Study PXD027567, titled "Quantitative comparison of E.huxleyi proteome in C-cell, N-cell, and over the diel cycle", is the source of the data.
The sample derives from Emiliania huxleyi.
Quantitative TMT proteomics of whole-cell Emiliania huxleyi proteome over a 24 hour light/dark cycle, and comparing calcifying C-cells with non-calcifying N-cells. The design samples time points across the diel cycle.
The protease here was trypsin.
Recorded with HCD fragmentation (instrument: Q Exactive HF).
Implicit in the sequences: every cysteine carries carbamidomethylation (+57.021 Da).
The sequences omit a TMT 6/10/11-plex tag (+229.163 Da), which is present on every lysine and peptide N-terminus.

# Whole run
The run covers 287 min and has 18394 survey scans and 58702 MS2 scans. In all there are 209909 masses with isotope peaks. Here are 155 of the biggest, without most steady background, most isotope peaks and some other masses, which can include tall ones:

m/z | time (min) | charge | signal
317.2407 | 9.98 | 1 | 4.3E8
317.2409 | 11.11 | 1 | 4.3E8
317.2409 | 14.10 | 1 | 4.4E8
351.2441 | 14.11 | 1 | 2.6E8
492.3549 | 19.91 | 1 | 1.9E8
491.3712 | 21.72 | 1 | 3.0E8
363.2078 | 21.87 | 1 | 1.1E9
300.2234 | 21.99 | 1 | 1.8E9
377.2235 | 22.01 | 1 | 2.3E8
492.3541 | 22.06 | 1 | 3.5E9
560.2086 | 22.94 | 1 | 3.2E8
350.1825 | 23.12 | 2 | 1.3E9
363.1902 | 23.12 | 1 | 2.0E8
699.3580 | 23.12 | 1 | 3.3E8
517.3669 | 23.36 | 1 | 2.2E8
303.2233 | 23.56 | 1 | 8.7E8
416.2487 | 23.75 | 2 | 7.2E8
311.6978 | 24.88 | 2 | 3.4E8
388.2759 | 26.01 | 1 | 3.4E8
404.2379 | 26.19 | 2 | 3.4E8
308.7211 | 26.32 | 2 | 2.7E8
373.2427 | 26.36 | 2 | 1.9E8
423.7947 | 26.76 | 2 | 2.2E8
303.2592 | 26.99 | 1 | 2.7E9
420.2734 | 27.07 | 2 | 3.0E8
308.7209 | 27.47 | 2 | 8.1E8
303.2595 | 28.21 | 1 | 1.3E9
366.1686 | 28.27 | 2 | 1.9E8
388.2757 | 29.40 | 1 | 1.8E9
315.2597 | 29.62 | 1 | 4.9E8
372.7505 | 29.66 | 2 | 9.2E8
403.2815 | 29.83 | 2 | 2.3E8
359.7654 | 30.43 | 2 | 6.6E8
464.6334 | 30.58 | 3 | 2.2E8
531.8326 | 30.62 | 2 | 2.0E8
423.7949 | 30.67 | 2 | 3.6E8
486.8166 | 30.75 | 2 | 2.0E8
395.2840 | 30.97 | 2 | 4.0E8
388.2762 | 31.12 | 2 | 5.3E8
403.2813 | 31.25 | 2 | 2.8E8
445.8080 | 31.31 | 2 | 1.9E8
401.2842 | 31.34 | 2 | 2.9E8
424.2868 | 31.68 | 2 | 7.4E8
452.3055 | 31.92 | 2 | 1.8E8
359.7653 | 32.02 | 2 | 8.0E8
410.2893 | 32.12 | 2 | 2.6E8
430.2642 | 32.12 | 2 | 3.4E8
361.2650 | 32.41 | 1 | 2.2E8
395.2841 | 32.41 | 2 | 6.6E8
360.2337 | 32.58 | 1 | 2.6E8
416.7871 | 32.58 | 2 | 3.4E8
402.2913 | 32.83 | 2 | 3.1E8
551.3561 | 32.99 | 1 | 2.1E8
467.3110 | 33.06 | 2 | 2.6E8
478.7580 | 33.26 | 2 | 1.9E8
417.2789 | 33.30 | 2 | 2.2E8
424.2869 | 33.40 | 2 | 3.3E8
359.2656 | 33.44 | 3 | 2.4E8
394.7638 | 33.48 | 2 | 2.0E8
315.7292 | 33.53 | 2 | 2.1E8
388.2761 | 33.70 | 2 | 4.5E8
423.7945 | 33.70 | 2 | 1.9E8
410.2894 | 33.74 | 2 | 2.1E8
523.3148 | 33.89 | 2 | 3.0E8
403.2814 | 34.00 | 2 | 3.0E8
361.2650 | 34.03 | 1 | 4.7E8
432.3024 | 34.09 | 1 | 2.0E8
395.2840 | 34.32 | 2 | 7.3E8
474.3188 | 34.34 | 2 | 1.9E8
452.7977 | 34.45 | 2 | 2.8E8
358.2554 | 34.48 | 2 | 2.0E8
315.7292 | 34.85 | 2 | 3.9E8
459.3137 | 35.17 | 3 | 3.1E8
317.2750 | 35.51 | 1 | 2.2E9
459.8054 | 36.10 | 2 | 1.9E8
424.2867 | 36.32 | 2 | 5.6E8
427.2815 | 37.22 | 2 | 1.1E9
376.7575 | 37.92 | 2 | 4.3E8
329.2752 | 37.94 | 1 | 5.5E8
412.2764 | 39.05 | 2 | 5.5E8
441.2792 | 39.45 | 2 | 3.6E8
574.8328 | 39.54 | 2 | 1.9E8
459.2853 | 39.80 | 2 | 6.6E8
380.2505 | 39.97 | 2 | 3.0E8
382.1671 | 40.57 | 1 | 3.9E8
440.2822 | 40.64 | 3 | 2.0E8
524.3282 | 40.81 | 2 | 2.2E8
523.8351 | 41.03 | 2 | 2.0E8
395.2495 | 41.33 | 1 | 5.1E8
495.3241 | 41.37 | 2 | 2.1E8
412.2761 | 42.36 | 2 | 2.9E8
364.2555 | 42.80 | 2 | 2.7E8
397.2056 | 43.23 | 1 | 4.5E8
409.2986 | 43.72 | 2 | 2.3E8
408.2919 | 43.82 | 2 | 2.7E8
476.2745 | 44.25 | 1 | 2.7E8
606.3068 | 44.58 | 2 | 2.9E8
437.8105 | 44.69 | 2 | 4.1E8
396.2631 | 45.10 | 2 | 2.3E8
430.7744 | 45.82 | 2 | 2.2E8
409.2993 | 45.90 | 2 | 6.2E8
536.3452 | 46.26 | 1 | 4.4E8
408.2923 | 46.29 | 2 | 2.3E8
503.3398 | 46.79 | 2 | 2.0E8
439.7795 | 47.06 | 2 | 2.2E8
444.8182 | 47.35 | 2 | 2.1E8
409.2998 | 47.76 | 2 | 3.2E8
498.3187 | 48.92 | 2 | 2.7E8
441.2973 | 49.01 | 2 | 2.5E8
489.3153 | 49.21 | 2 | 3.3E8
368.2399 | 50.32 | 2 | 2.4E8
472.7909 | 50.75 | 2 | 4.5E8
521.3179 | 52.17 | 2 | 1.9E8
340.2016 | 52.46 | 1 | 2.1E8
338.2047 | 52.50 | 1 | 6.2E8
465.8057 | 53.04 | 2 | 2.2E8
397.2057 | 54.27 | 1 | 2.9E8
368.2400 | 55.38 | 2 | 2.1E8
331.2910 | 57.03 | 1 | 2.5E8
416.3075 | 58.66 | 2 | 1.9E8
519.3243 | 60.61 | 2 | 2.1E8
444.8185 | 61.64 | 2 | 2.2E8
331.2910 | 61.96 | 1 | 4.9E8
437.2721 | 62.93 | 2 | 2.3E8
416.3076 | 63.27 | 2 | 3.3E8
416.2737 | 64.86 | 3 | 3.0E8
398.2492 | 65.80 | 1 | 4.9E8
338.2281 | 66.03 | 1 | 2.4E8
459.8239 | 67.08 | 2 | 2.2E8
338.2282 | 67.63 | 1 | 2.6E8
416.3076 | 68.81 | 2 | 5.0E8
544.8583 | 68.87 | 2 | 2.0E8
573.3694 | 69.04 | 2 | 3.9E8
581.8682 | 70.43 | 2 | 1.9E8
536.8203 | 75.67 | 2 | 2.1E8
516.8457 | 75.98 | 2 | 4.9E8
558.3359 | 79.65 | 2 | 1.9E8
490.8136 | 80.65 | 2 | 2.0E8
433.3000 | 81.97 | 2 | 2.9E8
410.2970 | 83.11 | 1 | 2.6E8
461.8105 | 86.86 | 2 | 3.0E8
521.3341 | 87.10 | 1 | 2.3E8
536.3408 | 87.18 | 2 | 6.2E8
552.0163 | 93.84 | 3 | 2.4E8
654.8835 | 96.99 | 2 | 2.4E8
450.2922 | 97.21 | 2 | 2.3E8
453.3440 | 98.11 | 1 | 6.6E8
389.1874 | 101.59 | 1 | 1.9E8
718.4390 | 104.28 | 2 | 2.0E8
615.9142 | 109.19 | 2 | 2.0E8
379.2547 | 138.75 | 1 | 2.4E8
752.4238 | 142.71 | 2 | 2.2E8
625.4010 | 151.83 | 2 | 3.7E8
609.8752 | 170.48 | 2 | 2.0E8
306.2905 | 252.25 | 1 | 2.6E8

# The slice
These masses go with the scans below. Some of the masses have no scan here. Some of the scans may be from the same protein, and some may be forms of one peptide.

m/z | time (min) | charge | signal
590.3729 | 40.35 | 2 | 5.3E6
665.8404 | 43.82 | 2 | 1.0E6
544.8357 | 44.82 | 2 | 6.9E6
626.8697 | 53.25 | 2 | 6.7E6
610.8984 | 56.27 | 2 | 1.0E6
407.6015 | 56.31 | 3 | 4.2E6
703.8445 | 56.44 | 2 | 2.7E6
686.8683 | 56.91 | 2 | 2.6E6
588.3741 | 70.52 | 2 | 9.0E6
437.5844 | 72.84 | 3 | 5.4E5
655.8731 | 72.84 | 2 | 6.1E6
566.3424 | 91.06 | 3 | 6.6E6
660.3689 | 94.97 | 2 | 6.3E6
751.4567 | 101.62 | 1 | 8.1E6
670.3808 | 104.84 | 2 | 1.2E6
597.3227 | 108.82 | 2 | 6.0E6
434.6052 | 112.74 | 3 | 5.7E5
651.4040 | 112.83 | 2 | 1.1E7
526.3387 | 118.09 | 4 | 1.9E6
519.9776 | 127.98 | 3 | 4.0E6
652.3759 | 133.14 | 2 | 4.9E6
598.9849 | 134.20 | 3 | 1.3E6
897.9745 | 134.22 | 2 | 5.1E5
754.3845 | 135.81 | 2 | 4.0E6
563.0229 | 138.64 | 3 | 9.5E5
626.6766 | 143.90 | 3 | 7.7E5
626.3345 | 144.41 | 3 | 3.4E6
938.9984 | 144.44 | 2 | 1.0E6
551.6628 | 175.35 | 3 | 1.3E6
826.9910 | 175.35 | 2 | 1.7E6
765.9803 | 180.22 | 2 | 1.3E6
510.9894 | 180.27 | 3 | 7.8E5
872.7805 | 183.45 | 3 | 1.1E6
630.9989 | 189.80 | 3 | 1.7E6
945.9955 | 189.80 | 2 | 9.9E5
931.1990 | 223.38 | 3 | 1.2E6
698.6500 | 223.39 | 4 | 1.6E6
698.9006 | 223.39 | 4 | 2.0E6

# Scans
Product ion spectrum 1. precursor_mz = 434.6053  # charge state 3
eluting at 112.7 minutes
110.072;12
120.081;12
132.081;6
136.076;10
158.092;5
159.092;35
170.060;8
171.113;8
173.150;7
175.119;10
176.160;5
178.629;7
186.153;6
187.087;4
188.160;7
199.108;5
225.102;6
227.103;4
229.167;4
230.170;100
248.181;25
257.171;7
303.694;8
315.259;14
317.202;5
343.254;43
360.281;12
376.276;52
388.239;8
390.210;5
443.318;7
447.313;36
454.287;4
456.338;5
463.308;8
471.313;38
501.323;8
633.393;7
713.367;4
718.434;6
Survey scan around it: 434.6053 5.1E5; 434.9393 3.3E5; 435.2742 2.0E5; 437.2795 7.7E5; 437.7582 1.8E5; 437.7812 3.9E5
Assigned peaks:
159.09,imm W
171.11,int(PT-CO)
199.11,int(PT)
230.17,whole tag
315.26,a1+
317.20,y3++
343.25,b1+
376.28,y1+
443.32,a2+
447.31,y2+
454.29,b2-NH3+
471.31,b2+
633.39,y3+
Likeliest peptide: LQPTWAK (95%)

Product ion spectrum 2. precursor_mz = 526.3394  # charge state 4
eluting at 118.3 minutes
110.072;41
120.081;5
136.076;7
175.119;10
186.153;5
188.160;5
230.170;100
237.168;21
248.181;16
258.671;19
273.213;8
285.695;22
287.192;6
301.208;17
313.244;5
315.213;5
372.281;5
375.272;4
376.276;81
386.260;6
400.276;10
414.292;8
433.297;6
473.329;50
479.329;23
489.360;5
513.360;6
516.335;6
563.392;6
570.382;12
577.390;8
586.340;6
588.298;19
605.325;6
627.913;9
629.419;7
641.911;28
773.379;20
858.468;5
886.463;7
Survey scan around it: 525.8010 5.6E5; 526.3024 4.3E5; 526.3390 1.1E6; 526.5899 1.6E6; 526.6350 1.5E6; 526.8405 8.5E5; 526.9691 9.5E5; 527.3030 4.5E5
Assigned peaks:
110.07,imm H
230.17,whole tag
237.17,y2++
273.21,a1+
285.70,y3++
301.21,b1+
372.28,a2+
376.28,y1+
400.28,b2+
473.33,y2+
479.33,b5++
513.36,b3+
570.38,y3+
577.39,b7++
641.91,b8++
Likeliest peptide: AVLSKPVELHPPK (99%)

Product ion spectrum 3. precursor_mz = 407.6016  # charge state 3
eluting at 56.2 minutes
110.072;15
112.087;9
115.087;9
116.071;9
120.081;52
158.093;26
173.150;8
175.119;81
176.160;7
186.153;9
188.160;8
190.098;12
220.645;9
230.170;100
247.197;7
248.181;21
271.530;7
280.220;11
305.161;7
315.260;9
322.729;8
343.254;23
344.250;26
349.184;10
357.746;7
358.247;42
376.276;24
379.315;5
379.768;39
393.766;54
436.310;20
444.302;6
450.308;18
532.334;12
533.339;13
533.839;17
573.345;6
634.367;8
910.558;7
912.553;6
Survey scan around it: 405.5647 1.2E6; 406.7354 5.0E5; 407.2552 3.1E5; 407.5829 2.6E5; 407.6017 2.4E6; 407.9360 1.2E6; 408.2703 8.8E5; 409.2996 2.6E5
Assigned peaks:
112.09,imm R-NH3
120.08,imm F
158.09,y1-NH3+
175.12,y1+
230.17,whole tag
305.16,y2-NH3+
322.73,b2++
358.25,b3++
393.77,b4++
450.31,b5++
634.37,y6+
Likeliest peptide: KGAALFR (99%)

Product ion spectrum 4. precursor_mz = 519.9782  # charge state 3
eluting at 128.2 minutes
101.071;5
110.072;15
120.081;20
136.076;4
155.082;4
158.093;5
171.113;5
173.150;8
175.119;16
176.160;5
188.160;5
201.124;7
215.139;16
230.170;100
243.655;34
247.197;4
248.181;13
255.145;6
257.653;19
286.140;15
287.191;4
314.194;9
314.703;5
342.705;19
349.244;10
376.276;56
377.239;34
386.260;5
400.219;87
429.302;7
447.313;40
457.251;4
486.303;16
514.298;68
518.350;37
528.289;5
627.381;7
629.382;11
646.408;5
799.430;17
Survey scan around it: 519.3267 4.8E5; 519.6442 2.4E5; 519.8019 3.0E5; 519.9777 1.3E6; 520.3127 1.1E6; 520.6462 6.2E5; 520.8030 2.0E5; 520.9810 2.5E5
Assigned peaks:
101.07,imm Q
110.07,imm H
120.08,imm F
171.11,int(LG)
230.17,whole tag
257.65,b2++
286.14,int(LGD)
314.19,b3++
342.71,b4++
349.24,a1+
376.28,y1+
377.24,b1+
400.22,b5++
429.30,y2-H2O+
447.31,y2+
486.30,a2+
514.30,b2+
518.35,y3+
627.38,b3+
629.38,y4-NH3+
646.41,y4+
799.43,b5+
Likeliest peptide: FHLGDLQAAK (99%)

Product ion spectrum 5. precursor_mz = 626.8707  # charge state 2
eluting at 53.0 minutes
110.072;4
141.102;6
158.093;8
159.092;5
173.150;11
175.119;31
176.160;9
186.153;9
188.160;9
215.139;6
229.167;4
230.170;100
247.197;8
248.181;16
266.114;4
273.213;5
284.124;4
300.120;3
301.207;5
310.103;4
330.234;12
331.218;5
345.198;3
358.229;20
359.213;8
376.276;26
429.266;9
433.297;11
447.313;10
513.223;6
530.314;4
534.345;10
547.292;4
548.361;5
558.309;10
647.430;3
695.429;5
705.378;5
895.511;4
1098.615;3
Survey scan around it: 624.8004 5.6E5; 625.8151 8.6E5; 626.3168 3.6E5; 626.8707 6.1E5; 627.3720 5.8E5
Assigned peaks:
230.17,whole tag
330.23,a1+
358.23,b1+
376.28,y1+
429.27,b2+
447.31,y2+
530.31,a3+
548.36,y3+
558.31,b3+
695.43,y4+
705.38,b4+
895.51,y6+
Likeliest peptide: QAEFTAK (99%)

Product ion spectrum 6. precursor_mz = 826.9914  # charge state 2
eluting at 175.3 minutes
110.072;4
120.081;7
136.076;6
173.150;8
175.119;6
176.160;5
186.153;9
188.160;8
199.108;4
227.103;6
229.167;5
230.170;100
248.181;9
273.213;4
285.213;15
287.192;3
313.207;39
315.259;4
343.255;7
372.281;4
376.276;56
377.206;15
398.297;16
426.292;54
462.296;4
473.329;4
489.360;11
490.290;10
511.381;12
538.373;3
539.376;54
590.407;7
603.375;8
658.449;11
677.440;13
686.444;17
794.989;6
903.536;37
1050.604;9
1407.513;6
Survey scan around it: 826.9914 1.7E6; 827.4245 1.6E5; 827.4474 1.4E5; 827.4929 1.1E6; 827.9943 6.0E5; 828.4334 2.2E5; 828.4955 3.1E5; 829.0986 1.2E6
Assigned peaks:
120.08,imm F
230.17,whole tag
376.28,y1+
377.21,b1+
426.29,b2-CH4SO+
462.30,a2+
489.36,y2+
490.29,b2+
539.38,b3-CH4SO+
590.41,y3+
603.38,b3+
677.44,y4+
686.44,b4-CH4SO+
794.99,prec-CH4SO++
903.54,y6+
1050.60,y7+
Likeliest peptide: M[Oxidation]LLFPESTIK (99%)

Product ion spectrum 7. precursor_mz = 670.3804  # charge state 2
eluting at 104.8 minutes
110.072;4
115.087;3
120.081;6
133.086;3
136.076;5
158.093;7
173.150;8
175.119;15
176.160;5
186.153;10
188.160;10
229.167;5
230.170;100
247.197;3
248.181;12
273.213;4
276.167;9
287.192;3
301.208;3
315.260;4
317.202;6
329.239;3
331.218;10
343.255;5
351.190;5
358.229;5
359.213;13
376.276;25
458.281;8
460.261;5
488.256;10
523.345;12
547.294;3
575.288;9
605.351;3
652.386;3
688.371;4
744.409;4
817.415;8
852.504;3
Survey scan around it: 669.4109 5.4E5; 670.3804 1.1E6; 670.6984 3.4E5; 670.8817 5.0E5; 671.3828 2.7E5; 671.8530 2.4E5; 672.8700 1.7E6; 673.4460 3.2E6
Assigned peaks:
120.08,imm F
230.17,whole tag
331.22,a1+
359.21,b1+
376.28,y1+
460.26,a2+
488.26,b2+
523.35,y2+
547.29,a3+
575.29,b3+
652.39,y3+
688.37,b4+
817.42,b5+
852.50,y5+
Likeliest peptide: EESLEFK (99%)

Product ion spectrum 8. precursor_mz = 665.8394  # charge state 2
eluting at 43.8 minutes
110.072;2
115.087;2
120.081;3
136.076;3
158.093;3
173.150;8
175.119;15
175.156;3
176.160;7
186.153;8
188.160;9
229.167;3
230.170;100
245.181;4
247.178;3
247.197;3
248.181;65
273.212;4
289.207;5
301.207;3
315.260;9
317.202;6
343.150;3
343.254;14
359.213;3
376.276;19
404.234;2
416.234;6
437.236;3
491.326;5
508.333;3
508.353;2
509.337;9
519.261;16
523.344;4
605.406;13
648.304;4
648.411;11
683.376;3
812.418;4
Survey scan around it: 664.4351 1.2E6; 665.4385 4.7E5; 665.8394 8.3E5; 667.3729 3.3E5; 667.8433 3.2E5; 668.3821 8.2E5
Assigned peaks:
120.08,imm F
230.17,whole tag
289.21,a1+
317.20,b1+
376.28,y1+
404.23,b2+
519.26,b3+
523.34,y2+
648.30,b4+
683.38,y3+
812.42,y4+
Likeliest peptide: SSDECFK (99%)

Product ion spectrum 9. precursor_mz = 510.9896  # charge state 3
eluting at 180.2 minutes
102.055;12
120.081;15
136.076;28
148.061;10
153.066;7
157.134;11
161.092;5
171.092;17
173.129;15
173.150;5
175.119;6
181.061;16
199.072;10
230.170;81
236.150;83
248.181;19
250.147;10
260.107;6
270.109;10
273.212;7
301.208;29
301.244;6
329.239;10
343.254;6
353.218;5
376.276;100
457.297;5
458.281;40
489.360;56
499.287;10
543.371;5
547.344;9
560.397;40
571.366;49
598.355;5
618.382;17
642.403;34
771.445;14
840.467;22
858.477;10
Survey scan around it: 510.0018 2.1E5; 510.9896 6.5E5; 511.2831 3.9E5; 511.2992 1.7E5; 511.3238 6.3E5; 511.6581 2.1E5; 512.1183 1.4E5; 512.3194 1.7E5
Assigned peaks:
102.06,imm E
230.17,whole tag
301.24,a1+
329.24,b1+
376.28,y1+
458.28,b2+
489.36,y2+
543.37,a3+
560.40,y3+
571.37,b3+
642.40,b4+
771.45,b5+
840.47,b6-H2O+
858.48,b6+
Likeliest peptide: VEIAESLALK (99%)

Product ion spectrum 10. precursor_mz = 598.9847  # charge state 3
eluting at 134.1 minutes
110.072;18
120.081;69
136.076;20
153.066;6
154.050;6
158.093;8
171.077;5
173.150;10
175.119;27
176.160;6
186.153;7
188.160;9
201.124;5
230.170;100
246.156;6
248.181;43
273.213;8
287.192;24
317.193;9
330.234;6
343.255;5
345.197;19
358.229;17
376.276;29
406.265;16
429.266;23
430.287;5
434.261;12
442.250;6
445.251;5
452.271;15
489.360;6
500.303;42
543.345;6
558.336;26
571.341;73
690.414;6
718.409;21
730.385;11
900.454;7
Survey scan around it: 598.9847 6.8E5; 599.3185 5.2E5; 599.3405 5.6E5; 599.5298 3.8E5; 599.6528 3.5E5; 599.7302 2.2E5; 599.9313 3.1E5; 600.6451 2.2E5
Assigned peaks:
120.08,imm F
158.09,y1-NH3+
175.12,y1+
201.12,int(LS)
230.17,whole tag
246.16,y2+
317.19,y3+
330.23,a1+
358.23,b1+
429.27,b2+
445.25,y4+
500.30,b3+
543.35,a4+
558.34,y5+
571.34,b4+
690.41,a5+
718.41,b5+
730.39,y7+
900.45,y9-CH4SO+
Likeliest peptide: QAAAFLSM[Oxidation]GDLQAAR (99%)

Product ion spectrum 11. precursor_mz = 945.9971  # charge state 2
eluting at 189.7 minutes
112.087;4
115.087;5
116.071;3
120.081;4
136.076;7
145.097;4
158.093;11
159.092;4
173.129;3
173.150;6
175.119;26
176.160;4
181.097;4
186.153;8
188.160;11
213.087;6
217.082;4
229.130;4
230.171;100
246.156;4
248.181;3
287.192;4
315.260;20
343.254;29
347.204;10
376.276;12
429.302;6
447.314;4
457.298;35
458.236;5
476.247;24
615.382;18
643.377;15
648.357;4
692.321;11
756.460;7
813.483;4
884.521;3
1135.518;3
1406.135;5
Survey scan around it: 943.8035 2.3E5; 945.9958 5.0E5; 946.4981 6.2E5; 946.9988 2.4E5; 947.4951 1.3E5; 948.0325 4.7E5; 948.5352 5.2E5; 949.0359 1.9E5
Assigned peaks:
112.09,imm R-NH3
158.09,y1-NH3+
159.09,imm W
175.12,y1+
217.08,int(DT)
229.13,y2-NH3+
230.17,whole tag
246.16,y2+
315.26,a1+
343.25,b1+
347.20,y3+
429.30,a2+
457.30,b2+
458.24,y4-H2O+
476.25,y4+
615.38,a3+
643.38,b3+
692.32,y6+
756.46,b4+
813.48,b5+
884.52,b6+
1135.52,y11+
Likeliest peptide: LNWLGASLDTDETAR (99%)

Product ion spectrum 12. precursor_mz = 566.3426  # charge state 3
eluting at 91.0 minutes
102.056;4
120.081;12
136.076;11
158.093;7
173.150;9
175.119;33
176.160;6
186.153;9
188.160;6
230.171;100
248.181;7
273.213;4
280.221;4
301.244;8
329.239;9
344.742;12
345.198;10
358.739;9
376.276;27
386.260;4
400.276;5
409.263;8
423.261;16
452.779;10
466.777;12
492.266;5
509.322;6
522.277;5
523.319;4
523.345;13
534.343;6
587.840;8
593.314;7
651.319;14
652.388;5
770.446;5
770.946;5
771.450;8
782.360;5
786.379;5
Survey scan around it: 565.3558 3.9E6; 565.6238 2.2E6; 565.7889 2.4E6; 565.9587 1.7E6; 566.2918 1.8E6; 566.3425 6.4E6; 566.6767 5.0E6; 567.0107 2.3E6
Relative to scan 7, the neutral mass is about 357.26 Da heavier. Shared peaks include that scan's y1+, y2+ and y3+.
Assigned peaks:
102.06,imm E
120.08,imm F
230.17,whole tag
358.74,b2++
376.28,y1+
423.26,b3++
466.78,b4++
523.32,b5++
523.35,y2+
587.84,b6++
652.39,y3+
Likeliest peptide: KEESLEFK (99%)

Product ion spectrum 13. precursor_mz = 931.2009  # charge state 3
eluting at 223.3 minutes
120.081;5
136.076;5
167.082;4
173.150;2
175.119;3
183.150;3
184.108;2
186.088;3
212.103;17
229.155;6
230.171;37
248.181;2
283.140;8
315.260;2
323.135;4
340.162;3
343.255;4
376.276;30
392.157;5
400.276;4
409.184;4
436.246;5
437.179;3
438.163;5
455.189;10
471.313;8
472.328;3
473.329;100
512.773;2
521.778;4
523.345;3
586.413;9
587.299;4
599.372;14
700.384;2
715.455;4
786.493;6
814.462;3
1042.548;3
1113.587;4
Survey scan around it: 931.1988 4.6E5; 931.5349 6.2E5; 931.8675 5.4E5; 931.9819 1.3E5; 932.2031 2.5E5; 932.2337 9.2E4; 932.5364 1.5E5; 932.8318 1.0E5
Assigned peaks:
184.11,int(PN-CO)
186.09,int(QG)
212.10,int(PN)
230.17,whole tag
283.14,int(PNA)
315.26,a1+
340.16,int(PNAG)
343.26,b1+
376.28,y1+
400.28,b2+
455.19,int(PNAGD)
471.31,b3+
473.33,y2+
586.41,y3+
599.37,b4+
715.46,y4+
786.49,y5+
814.46,b6+
1042.55,b10+
1113.59,b11+
Likeliest peptide: LGAQSQGGGGAIVPNAGDLLAELPK (99%)

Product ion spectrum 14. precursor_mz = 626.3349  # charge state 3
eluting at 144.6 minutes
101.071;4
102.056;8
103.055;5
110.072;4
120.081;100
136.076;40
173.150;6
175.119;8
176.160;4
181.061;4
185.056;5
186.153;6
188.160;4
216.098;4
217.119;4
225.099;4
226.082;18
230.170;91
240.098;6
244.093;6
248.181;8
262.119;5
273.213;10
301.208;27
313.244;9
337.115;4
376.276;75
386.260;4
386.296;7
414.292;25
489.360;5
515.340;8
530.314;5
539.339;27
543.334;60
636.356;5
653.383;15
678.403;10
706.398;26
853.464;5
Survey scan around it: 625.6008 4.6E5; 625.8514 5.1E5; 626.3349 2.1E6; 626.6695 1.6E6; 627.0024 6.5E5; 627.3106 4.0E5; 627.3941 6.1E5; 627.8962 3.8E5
Assigned peaks:
101.07,imm Q
102.06,imm E
120.08,imm F
136.08,imm Y
216.10,int(NE-CO)
226.08,int(NE-H2O)
230.17,whole tag
244.09,int(NE)
262.12,int(FN)
273.21,a1+
301.21,b1+
376.28,y1+
386.30,a2+
414.29,b2+
515.34,a3+
539.34,y2+
543.33,b3+
636.36,y3-NH3+
653.38,y3+
678.40,a4+
706.40,b4+
853.46,b5+
Likeliest peptide: AIEYFNEQNYK (99%)

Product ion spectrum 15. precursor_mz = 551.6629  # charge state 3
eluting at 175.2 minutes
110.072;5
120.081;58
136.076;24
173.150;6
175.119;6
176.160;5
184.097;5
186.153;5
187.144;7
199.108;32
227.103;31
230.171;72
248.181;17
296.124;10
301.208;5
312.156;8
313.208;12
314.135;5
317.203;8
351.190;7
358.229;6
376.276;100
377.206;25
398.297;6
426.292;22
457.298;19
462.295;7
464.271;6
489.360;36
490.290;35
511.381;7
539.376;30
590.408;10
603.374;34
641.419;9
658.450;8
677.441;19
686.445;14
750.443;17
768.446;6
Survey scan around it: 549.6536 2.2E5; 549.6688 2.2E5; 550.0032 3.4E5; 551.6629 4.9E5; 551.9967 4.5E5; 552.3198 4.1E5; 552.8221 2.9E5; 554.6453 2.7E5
The same neutral mass as scan 6, in a different charge state and at about the same time. Shared peaks include that scan's b1+, b2+, b3+, y1+, y2+, y3+ and y4+.
Assigned peaks:
120.08,imm F
199.11,int(PE-CO)
227.10,int(PE)
230.17,whole tag
296.12,int(PES-H2O)
314.14,int(PES)
376.28,y1+
377.21,b1+
426.29,b2-CH4SO+
462.30,a2+
489.36,y2+
490.29,b2+
539.38,b3-CH4SO+
590.41,y3+
603.37,b3+
677.44,y4+
686.45,b4-CH4SO+
750.44,b4+
Likeliest peptide: M[Oxidation]LLFPESTIK (99%)

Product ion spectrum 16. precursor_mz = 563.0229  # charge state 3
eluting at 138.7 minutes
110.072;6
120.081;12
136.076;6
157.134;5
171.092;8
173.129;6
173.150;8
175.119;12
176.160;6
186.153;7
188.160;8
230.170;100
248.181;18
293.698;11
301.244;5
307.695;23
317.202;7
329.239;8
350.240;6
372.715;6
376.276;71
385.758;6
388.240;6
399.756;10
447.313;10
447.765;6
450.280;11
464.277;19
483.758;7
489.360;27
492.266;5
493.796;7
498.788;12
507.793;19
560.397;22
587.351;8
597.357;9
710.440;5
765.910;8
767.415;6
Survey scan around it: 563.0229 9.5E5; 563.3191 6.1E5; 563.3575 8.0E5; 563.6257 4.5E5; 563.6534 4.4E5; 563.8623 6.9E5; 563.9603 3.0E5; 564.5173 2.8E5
Compared with scan 9, this peptide measures about 156.10 Da heavier. Recurring here: scan 9's y1+, y2+ and y3+.
Assigned peaks:
230.17,whole tag
307.70,b3++
376.28,y1+
399.76,b5++
464.28,b6++
489.36,y2+
498.79,b7-H2O++
507.79,b7++
560.40,y3+
597.36,b3-NH3+
710.44,b4-NH3+
Likeliest peptide: RVEIAESLALK (99%)

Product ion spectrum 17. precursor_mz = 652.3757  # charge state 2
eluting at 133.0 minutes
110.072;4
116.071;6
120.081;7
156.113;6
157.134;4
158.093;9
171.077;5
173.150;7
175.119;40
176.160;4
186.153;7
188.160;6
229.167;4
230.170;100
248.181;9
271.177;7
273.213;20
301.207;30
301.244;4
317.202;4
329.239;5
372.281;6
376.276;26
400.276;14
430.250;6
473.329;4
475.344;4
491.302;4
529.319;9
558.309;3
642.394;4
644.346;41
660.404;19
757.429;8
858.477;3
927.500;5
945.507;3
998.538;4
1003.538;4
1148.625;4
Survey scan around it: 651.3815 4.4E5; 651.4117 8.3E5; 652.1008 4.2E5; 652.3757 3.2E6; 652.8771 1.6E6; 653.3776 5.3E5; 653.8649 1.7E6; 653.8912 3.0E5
Assigned peaks:
158.09,y1-NH3+
175.12,y1+
230.17,whole tag
271.18,y2-NH3+
273.21,a1+
301.21,b1+
372.28,a2+
400.28,b2+
529.32,b3+
642.39,y6-H2O+
644.35,b4+
660.40,y6+
757.43,b5+
858.48,b6+
927.50,b7-H2O+
945.51,b7+
998.54,b8-H2O+
1003.54,y9+
Likeliest peptide: AVEDLTSAIR (99%)

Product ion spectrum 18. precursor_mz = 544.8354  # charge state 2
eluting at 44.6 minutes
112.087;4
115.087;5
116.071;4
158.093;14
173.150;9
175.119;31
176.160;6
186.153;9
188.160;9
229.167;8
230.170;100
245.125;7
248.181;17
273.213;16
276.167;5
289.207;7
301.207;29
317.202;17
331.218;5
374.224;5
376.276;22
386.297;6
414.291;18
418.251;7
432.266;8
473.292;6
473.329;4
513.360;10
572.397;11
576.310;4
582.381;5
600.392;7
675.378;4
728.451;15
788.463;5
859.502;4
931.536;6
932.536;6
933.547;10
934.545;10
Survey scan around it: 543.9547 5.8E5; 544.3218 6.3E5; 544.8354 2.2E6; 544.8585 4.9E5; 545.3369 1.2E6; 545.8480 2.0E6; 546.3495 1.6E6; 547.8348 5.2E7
Assigned peaks:
112.09,imm R-NH3
158.09,y1-NH3+
175.12,y1+
230.17,whole tag
245.13,y2-NH3+
273.21,a1+
301.21,b1+
386.30,a2+
414.29,b2+
513.36,b3+
572.40,a4+
576.31,y6+
582.38,b4-H2O+
600.39,b4+
675.38,y7+
728.45,b6+
788.46,y8+
Likeliest peptide: AIVSAGVSR (99%)

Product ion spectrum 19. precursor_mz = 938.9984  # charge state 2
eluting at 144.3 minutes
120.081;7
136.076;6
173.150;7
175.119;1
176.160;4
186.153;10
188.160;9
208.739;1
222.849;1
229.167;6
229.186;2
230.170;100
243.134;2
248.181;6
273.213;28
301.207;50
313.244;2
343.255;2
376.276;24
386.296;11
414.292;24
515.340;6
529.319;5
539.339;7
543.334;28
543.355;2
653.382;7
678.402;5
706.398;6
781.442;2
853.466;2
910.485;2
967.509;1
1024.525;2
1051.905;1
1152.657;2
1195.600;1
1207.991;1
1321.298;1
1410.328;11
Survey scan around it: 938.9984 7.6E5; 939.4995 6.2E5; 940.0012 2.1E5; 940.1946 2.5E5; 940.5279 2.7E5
The same neutral mass as scan 14, in a different charge state and at about the same time. Shared peaks include that scan's b1+, b2+, b3+, b4+, b5+, y1+, y2+ and y3+.
Assigned peaks:
120.08,imm F
136.08,imm Y
230.17,whole tag
243.13,int(IE)
273.21,a1+
301.21,b1+
376.28,y1+
386.30,a2+
414.29,b2+
515.34,a3+
539.34,y2+
543.33,b3+
653.38,y3+
678.40,a4+
706.40,b4+
781.44,y4+
853.47,b5+
910.49,y5+
967.51,b6+
1024.53,y6+
Likeliest peptide: AIEYFNEQNYK (99%)

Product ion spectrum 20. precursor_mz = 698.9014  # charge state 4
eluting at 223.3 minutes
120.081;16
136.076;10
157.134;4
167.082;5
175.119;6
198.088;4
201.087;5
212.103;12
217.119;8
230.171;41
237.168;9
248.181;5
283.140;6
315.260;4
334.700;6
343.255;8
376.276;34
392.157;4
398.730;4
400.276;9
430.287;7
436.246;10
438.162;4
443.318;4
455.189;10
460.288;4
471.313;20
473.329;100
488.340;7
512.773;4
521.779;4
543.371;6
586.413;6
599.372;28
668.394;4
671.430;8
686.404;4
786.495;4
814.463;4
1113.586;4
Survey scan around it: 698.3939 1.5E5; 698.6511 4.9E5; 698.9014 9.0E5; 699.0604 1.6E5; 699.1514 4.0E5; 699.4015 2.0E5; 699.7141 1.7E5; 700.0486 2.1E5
Assigned peaks:
201.09,int(AE)
212.10,int(PN)
230.17,whole tag
237.17,y2++
283.14,int(PNA)
315.26,a1+
343.26,b1+
376.28,y1+
400.28,b2+
443.32,a3+
455.19,int(PNAGD)
471.31,b3+
473.33,y2+
586.41,y3+
599.37,b4+
668.39,b5-H2O+
686.40,b5+
786.50,y5+
814.46,b6+
1113.59,b11+
Likeliest peptide: LGAQSQGGGGAIVPNAGDLLAELPK at M+1 (90%)

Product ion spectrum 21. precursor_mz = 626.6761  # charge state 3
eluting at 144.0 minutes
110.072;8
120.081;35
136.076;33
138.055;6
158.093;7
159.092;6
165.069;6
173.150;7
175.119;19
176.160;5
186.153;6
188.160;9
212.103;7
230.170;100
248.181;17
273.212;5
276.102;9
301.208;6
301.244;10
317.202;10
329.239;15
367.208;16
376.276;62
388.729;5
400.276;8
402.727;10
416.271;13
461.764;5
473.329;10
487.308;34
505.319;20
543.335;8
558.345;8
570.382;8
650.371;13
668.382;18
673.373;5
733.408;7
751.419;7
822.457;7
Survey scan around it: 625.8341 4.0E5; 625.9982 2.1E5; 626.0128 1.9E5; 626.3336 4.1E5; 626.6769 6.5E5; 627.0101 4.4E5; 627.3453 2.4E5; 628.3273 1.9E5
Assigned peaks:
136.08,imm Y
230.17,whole tag
317.20,b1+
376.28,y1+
416.27,b2+
487.31,b3+
505.32,y2+
650.37,b4+
668.38,y3+
733.41,b5-H2O+
751.42,b5+
822.46,b6+
Likeliest peptide: SVAYTAM[Oxidation]QLYEK (99%)

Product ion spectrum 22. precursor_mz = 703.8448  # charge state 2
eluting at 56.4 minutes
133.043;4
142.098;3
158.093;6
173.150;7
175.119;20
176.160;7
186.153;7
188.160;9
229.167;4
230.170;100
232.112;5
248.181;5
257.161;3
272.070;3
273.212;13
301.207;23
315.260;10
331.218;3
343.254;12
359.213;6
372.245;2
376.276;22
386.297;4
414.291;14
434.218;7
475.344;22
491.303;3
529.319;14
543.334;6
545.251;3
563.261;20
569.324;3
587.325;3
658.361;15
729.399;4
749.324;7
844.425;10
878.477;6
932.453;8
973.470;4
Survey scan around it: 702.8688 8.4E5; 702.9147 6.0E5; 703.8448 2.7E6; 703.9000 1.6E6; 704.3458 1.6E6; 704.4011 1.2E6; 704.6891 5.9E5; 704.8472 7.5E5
Assigned peaks:
133.04,imm C(cam)
158.09,y1-NH3+
175.12,y1+
230.17,whole tag
257.16,y2-NH3+
273.21,a1+
301.21,b1+
386.30,a2+
414.29,b2+
434.22,y3+
543.33,b3+
545.25,y4-H2O+
563.26,y4+
658.36,b4+
729.40,b5+
749.32,y6+
844.43,b6+
973.47,b7+
Likeliest peptide: ALEDADECVR (99%)

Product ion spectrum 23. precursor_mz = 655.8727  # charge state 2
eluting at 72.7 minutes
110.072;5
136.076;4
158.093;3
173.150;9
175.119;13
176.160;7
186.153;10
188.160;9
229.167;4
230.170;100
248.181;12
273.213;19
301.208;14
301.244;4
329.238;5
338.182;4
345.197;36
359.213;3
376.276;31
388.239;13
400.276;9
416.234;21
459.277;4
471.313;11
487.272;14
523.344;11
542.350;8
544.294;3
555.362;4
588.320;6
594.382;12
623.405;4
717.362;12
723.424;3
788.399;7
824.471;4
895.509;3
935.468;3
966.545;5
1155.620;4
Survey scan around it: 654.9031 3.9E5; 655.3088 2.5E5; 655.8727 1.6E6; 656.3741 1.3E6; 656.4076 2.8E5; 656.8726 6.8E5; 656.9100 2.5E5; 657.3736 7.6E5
Assigned peaks:
230.17,whole tag
345.20,b1+
376.28,y1+
388.24,a2+
416.23,b2+
459.28,a3+
487.27,b3+
523.34,y2+
588.32,b4+
594.38,y3+
717.36,b5+
723.42,y4+
788.40,b6+
824.47,y5+
895.51,y6+
935.47,b7+
966.55,y7+
Likeliest peptide: DAATEAFK (99%)

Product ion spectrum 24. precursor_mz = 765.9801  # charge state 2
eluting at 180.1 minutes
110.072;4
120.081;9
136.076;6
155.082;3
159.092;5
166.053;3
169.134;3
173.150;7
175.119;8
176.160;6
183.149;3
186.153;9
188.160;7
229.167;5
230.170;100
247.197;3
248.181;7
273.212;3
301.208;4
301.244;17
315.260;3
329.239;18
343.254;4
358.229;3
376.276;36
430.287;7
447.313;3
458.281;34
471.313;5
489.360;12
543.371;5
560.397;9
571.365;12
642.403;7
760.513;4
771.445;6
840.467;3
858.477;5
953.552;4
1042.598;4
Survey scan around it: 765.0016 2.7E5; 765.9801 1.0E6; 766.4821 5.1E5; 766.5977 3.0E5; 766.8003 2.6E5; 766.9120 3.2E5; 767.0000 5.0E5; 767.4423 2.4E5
Same neutral mass as scan 9, at another charge and at about the same time. Shared peaks include that scan's b2+, b3+, b4+, b5+, b6+, y1+, y2+ and y3+.
Assigned peaks:
230.17,whole tag
301.24,a1+
329.24,b1+
376.28,y1+
430.29,a2+
458.28,b2+
489.36,y2+
543.37,a3+
560.40,y3+
571.37,b3+
642.40,b4+
760.51,y5+
771.45,b5+
840.47,b6-H2O+
858.48,b6+
953.55,b7-H2O+
1042.60,b8+
Likeliest peptide: VEIAESLALK (99%)

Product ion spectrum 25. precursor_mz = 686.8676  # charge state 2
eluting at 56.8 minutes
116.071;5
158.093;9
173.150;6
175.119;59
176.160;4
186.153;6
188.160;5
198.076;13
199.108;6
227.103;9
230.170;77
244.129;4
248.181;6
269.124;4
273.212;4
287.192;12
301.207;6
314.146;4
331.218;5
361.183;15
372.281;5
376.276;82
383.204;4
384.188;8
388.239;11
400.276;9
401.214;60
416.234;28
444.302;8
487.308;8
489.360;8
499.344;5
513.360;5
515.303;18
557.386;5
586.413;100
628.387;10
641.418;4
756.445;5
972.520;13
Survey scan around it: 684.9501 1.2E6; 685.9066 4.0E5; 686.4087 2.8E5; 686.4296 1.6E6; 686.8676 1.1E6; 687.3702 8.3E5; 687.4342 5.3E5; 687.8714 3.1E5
Assigned peaks:
158.09,y1-NH3+
175.12,y1+
230.17,whole tag
287.19,b1+
383.20,y3-H2O+
384.19,y3-NH3+
388.24,a2+
401.21,y3+
416.23,b2+
487.31,a3+
515.30,b3+
628.39,b4+
756.45,b6+
972.52,b8+
Likeliest peptide: GEVLGATDPER (99%)

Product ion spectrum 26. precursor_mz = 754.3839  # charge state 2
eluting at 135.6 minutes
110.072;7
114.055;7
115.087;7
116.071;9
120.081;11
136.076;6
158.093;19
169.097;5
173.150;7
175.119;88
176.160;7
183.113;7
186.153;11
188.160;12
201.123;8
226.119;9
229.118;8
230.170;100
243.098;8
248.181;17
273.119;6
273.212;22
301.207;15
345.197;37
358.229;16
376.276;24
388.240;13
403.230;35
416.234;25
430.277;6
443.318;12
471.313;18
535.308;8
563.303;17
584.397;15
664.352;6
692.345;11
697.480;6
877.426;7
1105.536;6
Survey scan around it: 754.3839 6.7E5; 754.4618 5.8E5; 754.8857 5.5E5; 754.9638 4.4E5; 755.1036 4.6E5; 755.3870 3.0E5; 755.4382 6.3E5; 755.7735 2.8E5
Assigned peaks:
120.08,imm F
158.09,y1-NH3+
175.12,y1+
201.12,int(LD-CO)
229.12,int(LD)
230.17,whole tag
273.12,y2-NH3+
345.20,b1+
388.24,a2+
403.23,y3+
416.23,b2+
535.31,a3+
563.30,b3+
664.35,a4+
692.35,b4+
877.43,b6+
1105.54,b8+
Likeliest peptide: DAFEQGLDLDR (99%)

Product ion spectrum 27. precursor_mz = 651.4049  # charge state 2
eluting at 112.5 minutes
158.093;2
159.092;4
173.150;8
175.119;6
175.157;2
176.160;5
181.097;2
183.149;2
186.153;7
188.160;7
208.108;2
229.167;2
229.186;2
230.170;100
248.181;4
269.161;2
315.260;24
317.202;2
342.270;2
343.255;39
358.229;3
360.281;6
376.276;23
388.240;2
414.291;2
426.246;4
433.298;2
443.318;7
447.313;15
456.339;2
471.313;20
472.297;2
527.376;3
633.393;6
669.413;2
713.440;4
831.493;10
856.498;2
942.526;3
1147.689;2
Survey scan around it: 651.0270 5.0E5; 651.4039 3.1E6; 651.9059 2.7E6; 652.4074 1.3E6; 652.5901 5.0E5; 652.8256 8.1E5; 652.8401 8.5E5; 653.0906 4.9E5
Same neutral mass as scan 1, in a different charge state and at about the same time. Recurring here: that scan's b1+, b2+, y1+, y2+ and y3+.
Assigned peaks:
159.09,imm W
230.17,whole tag
315.26,a1+
343.26,b1+
376.28,y1+
443.32,a2+
447.31,y2+
471.31,b2+
633.39,y3+
669.41,b4+
831.49,y5+
942.53,y6-NH3+
Likeliest peptide: LQPTWAK (98%)

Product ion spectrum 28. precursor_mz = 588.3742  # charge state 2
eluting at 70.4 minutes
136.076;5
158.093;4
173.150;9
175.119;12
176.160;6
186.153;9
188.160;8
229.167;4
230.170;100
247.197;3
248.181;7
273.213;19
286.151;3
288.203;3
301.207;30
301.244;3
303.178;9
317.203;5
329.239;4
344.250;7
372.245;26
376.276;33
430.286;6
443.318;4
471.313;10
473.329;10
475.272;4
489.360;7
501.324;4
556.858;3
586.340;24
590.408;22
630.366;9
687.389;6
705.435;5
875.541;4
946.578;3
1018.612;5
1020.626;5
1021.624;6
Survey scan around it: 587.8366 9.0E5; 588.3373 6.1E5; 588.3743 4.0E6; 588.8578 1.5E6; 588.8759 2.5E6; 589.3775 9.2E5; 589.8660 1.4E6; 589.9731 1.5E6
Assigned peaks:
230.17,whole tag
273.21,a1+
301.21,b1+
344.25,a2+
372.25,b2+
376.28,y1+
443.32,a3+
471.31,b3+
489.36,y2+
586.34,b4+
590.41,y3+
687.39,b5+
705.44,y4+
875.54,y6+
Likeliest peptide: AAVDTLK (99%)

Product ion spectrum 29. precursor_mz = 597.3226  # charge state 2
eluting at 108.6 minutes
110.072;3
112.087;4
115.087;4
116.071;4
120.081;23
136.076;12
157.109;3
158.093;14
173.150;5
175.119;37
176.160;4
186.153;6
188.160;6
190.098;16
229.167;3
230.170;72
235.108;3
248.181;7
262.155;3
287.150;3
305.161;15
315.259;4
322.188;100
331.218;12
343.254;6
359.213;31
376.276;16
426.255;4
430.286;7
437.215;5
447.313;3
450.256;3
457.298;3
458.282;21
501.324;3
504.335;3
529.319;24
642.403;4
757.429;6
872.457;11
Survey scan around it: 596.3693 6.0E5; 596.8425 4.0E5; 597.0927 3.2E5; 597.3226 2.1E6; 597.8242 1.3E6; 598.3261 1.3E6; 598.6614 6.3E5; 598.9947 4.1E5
Assigned peaks:
112.09,imm R-NH3
120.08,imm F
157.11,y1-H2O+
158.09,y1-NH3+
175.12,y1+
230.17,whole tag
305.16,y2-NH3+
322.19,y2+
331.22,a1+
359.21,b1+
430.29,a2+
437.22,y3+
458.28,b2+
501.32,a3+
529.32,b3+
642.40,b4+
757.43,b5+
872.46,b6+
Likeliest peptide: EVAIDDFR (95%)

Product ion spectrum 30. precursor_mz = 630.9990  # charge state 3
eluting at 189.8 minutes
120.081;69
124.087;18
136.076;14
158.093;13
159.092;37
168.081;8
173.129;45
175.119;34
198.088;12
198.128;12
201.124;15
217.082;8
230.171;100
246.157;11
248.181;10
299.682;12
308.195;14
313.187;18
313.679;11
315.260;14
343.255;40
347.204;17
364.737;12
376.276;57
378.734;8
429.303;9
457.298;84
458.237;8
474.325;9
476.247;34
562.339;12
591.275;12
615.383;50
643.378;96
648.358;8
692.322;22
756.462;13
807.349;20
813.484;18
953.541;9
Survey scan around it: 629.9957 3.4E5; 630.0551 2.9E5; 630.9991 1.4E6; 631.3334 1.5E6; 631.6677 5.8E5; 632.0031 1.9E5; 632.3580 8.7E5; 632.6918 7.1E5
The same neutral mass as scan 11, at another charge and at about the same time. The peaks in common include scan 11's b3+, b4+, b5+, y1+, y2+, y3+, y4+ and y6+.
Assigned peaks:
158.09,y1-NH3+
159.09,imm W
173.13,int(SL-CO)
175.12,y1+
201.12,int(SL)
217.08,int(DT)
230.17,whole tag
246.16,y2+
315.26,a1+
343.26,b1+
347.20,y3+
429.30,a2+
457.30,b2+
458.24,y4-H2O+
476.25,y4+
591.28,y5+
615.38,a3+
643.38,b3+
692.32,y6+
756.46,b4+
807.35,y7+
813.48,b5+
953.54,b7-H2O+
Likeliest peptide: LNWLGASLDTDETAR (99%)

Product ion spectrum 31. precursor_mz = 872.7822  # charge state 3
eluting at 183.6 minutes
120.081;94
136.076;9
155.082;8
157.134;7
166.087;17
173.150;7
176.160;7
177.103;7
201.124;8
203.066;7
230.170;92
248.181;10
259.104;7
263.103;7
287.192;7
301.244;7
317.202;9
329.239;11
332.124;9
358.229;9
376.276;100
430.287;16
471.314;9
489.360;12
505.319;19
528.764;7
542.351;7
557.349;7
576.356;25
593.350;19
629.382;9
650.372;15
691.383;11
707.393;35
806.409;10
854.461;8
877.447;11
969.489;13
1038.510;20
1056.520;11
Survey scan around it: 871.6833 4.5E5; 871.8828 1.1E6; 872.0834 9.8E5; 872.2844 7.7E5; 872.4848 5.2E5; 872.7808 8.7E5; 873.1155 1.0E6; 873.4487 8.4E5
Assigned peaks:
120.08,imm F
136.08,imm Y
201.12,int(SL)
203.07,int(DS)
230.17,whole tag
259.10,int(SNG)
263.10,int(FD)
317.20,b1+
376.28,y1+
430.29,b2+
505.32,y2+
576.36,y3+
593.35,b3+
650.37,b4+
691.38,y4+
707.39,b5+
806.41,y5+
854.46,b6+
877.45,y6+
969.49,b7+
1038.51,b8-H2O+
1056.52,b8+
Likeliest peptide: SLYGGFDSLALSNGQADDAEK (99%)

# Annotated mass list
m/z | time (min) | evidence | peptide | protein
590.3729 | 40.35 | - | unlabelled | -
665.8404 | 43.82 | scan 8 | SSDECFK | Uncharacterized protein (A0A7S3W520)
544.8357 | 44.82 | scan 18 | AIVSAGVSR | Uncharacterized protein (A0A7S3W520)
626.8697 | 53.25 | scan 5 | QAEFTAK | Uncharacterized protein (A0A7S3W520)
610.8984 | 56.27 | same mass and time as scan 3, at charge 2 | KGAALFR | Uncharacterized protein (A0A7S3W520)
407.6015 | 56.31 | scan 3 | KGAALFR | Uncharacterized protein (A0A7S3W520)
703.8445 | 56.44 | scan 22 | ALEDADECVR | Uncharacterized protein (A0A7S3W520)
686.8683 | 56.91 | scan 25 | GEVLGATDPER | Uncharacterized protein (A0A7S3W520)
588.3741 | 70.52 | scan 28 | AAVDTLK | Uncharacterized protein (A0A7S3W520)
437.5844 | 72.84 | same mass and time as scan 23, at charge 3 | DAATEAFK | Uncharacterized protein (A0A7S3W520)
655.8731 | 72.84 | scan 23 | DAATEAFK | Uncharacterized protein (A0A7S3W520)
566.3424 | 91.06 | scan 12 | KEESLEFK | Uncharacterized protein (A0A7S3W520)
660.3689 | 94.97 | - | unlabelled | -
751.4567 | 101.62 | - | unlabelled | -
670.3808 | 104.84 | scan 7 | EESLEFK | Uncharacterized protein (A0A7S3W520)
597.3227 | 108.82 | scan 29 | EVAIDDFR | Uncharacterized protein (A0A7S3W520)
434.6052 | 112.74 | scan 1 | LQPTWAK | Uncharacterized protein (A0A7S3W520)
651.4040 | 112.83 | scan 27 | LQPTWAK | Uncharacterized protein (A0A7S3W520)
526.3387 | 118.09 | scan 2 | AVLSKPVELHPPK | Uncharacterized protein (A0A7S3W520)
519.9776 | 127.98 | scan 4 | FHLGDLQAAK | Uncharacterized protein (A0A7S3W520)
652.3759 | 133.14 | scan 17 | AVEDLTSAIR | Uncharacterized protein (A0A7S3W520)
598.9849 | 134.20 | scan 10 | QAAAFLSM[Oxidation]GDLQAAR | Uncharacterized protein (A0A7S3W520)
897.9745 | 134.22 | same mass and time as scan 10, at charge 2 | QAAAFLSM[Oxidation]GDLQAAR | Uncharacterized protein (A0A7S3W520)
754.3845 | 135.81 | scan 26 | DAFEQGLDLDR | Uncharacterized protein (A0A7S3W520)
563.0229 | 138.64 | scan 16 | RVEIAESLALK | Uncharacterized protein (A0A7S3W520)
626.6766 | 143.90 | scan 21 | SVAYTAM[Oxidation]QLYEK | Uncharacterized protein (A0A7S3W520)
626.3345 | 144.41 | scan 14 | AIEYFNEQNYK | Uncharacterized protein (A0A7S3W520)
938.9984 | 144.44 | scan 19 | AIEYFNEQNYK | Uncharacterized protein (A0A7S3W520)
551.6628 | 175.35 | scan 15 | M[Oxidation]LLFPESTIK | Uncharacterized protein (A0A7S3W520)
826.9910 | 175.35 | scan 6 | M[Oxidation]LLFPESTIK | Uncharacterized protein (A0A7S3W520)
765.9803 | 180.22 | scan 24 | VEIAESLALK | Uncharacterized protein (A0A7S3W520)
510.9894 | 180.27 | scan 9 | VEIAESLALK | Uncharacterized protein (A0A7S3W520)
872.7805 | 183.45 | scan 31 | SLYGGFDSLALSNGQADDAEK | Uncharacterized protein (A0A7S3W520)
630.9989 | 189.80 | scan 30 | LNWLGASLDTDETAR | Uncharacterized protein (A0A7S3W520)
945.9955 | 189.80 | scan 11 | LNWLGASLDTDETAR | Uncharacterized protein (A0A7S3W520)
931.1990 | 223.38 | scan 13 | LGAQSQGGGGAIVPNAGDLLAELPK | Uncharacterized protein (A0A7S3W520)
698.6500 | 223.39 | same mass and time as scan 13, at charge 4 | LGAQSQGGGGAIVPNAGDLLAELPK | Uncharacterized protein (A0A7S3W520)
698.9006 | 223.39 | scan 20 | LGAQSQGGGGAIVPNAGDLLAELPK at M+1 | Uncharacterized protein (A0A7S3W520)

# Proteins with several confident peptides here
- Scans 1, 2, 3, 4, 5, 6, 7, 8, 9, 10, 11, 12, 13, 14, 15, 16, 17, 18, 19, 20, 21, 22, 23, 24, 25, 26, 27, 28, 29, 30 and 31: 25 peptides of Uncharacterized protein (EHUX00137_LOCUS7783, A0A7S3W520). These scans cover residues 47-57, 101-124, 237-249, 252-258, 298-304, 314-384, 504-514, 560-566, 571-577, 586-596, 620-627, 697-711, 733-751, 758-767, 780-801 and 818-827 of its 866 residues.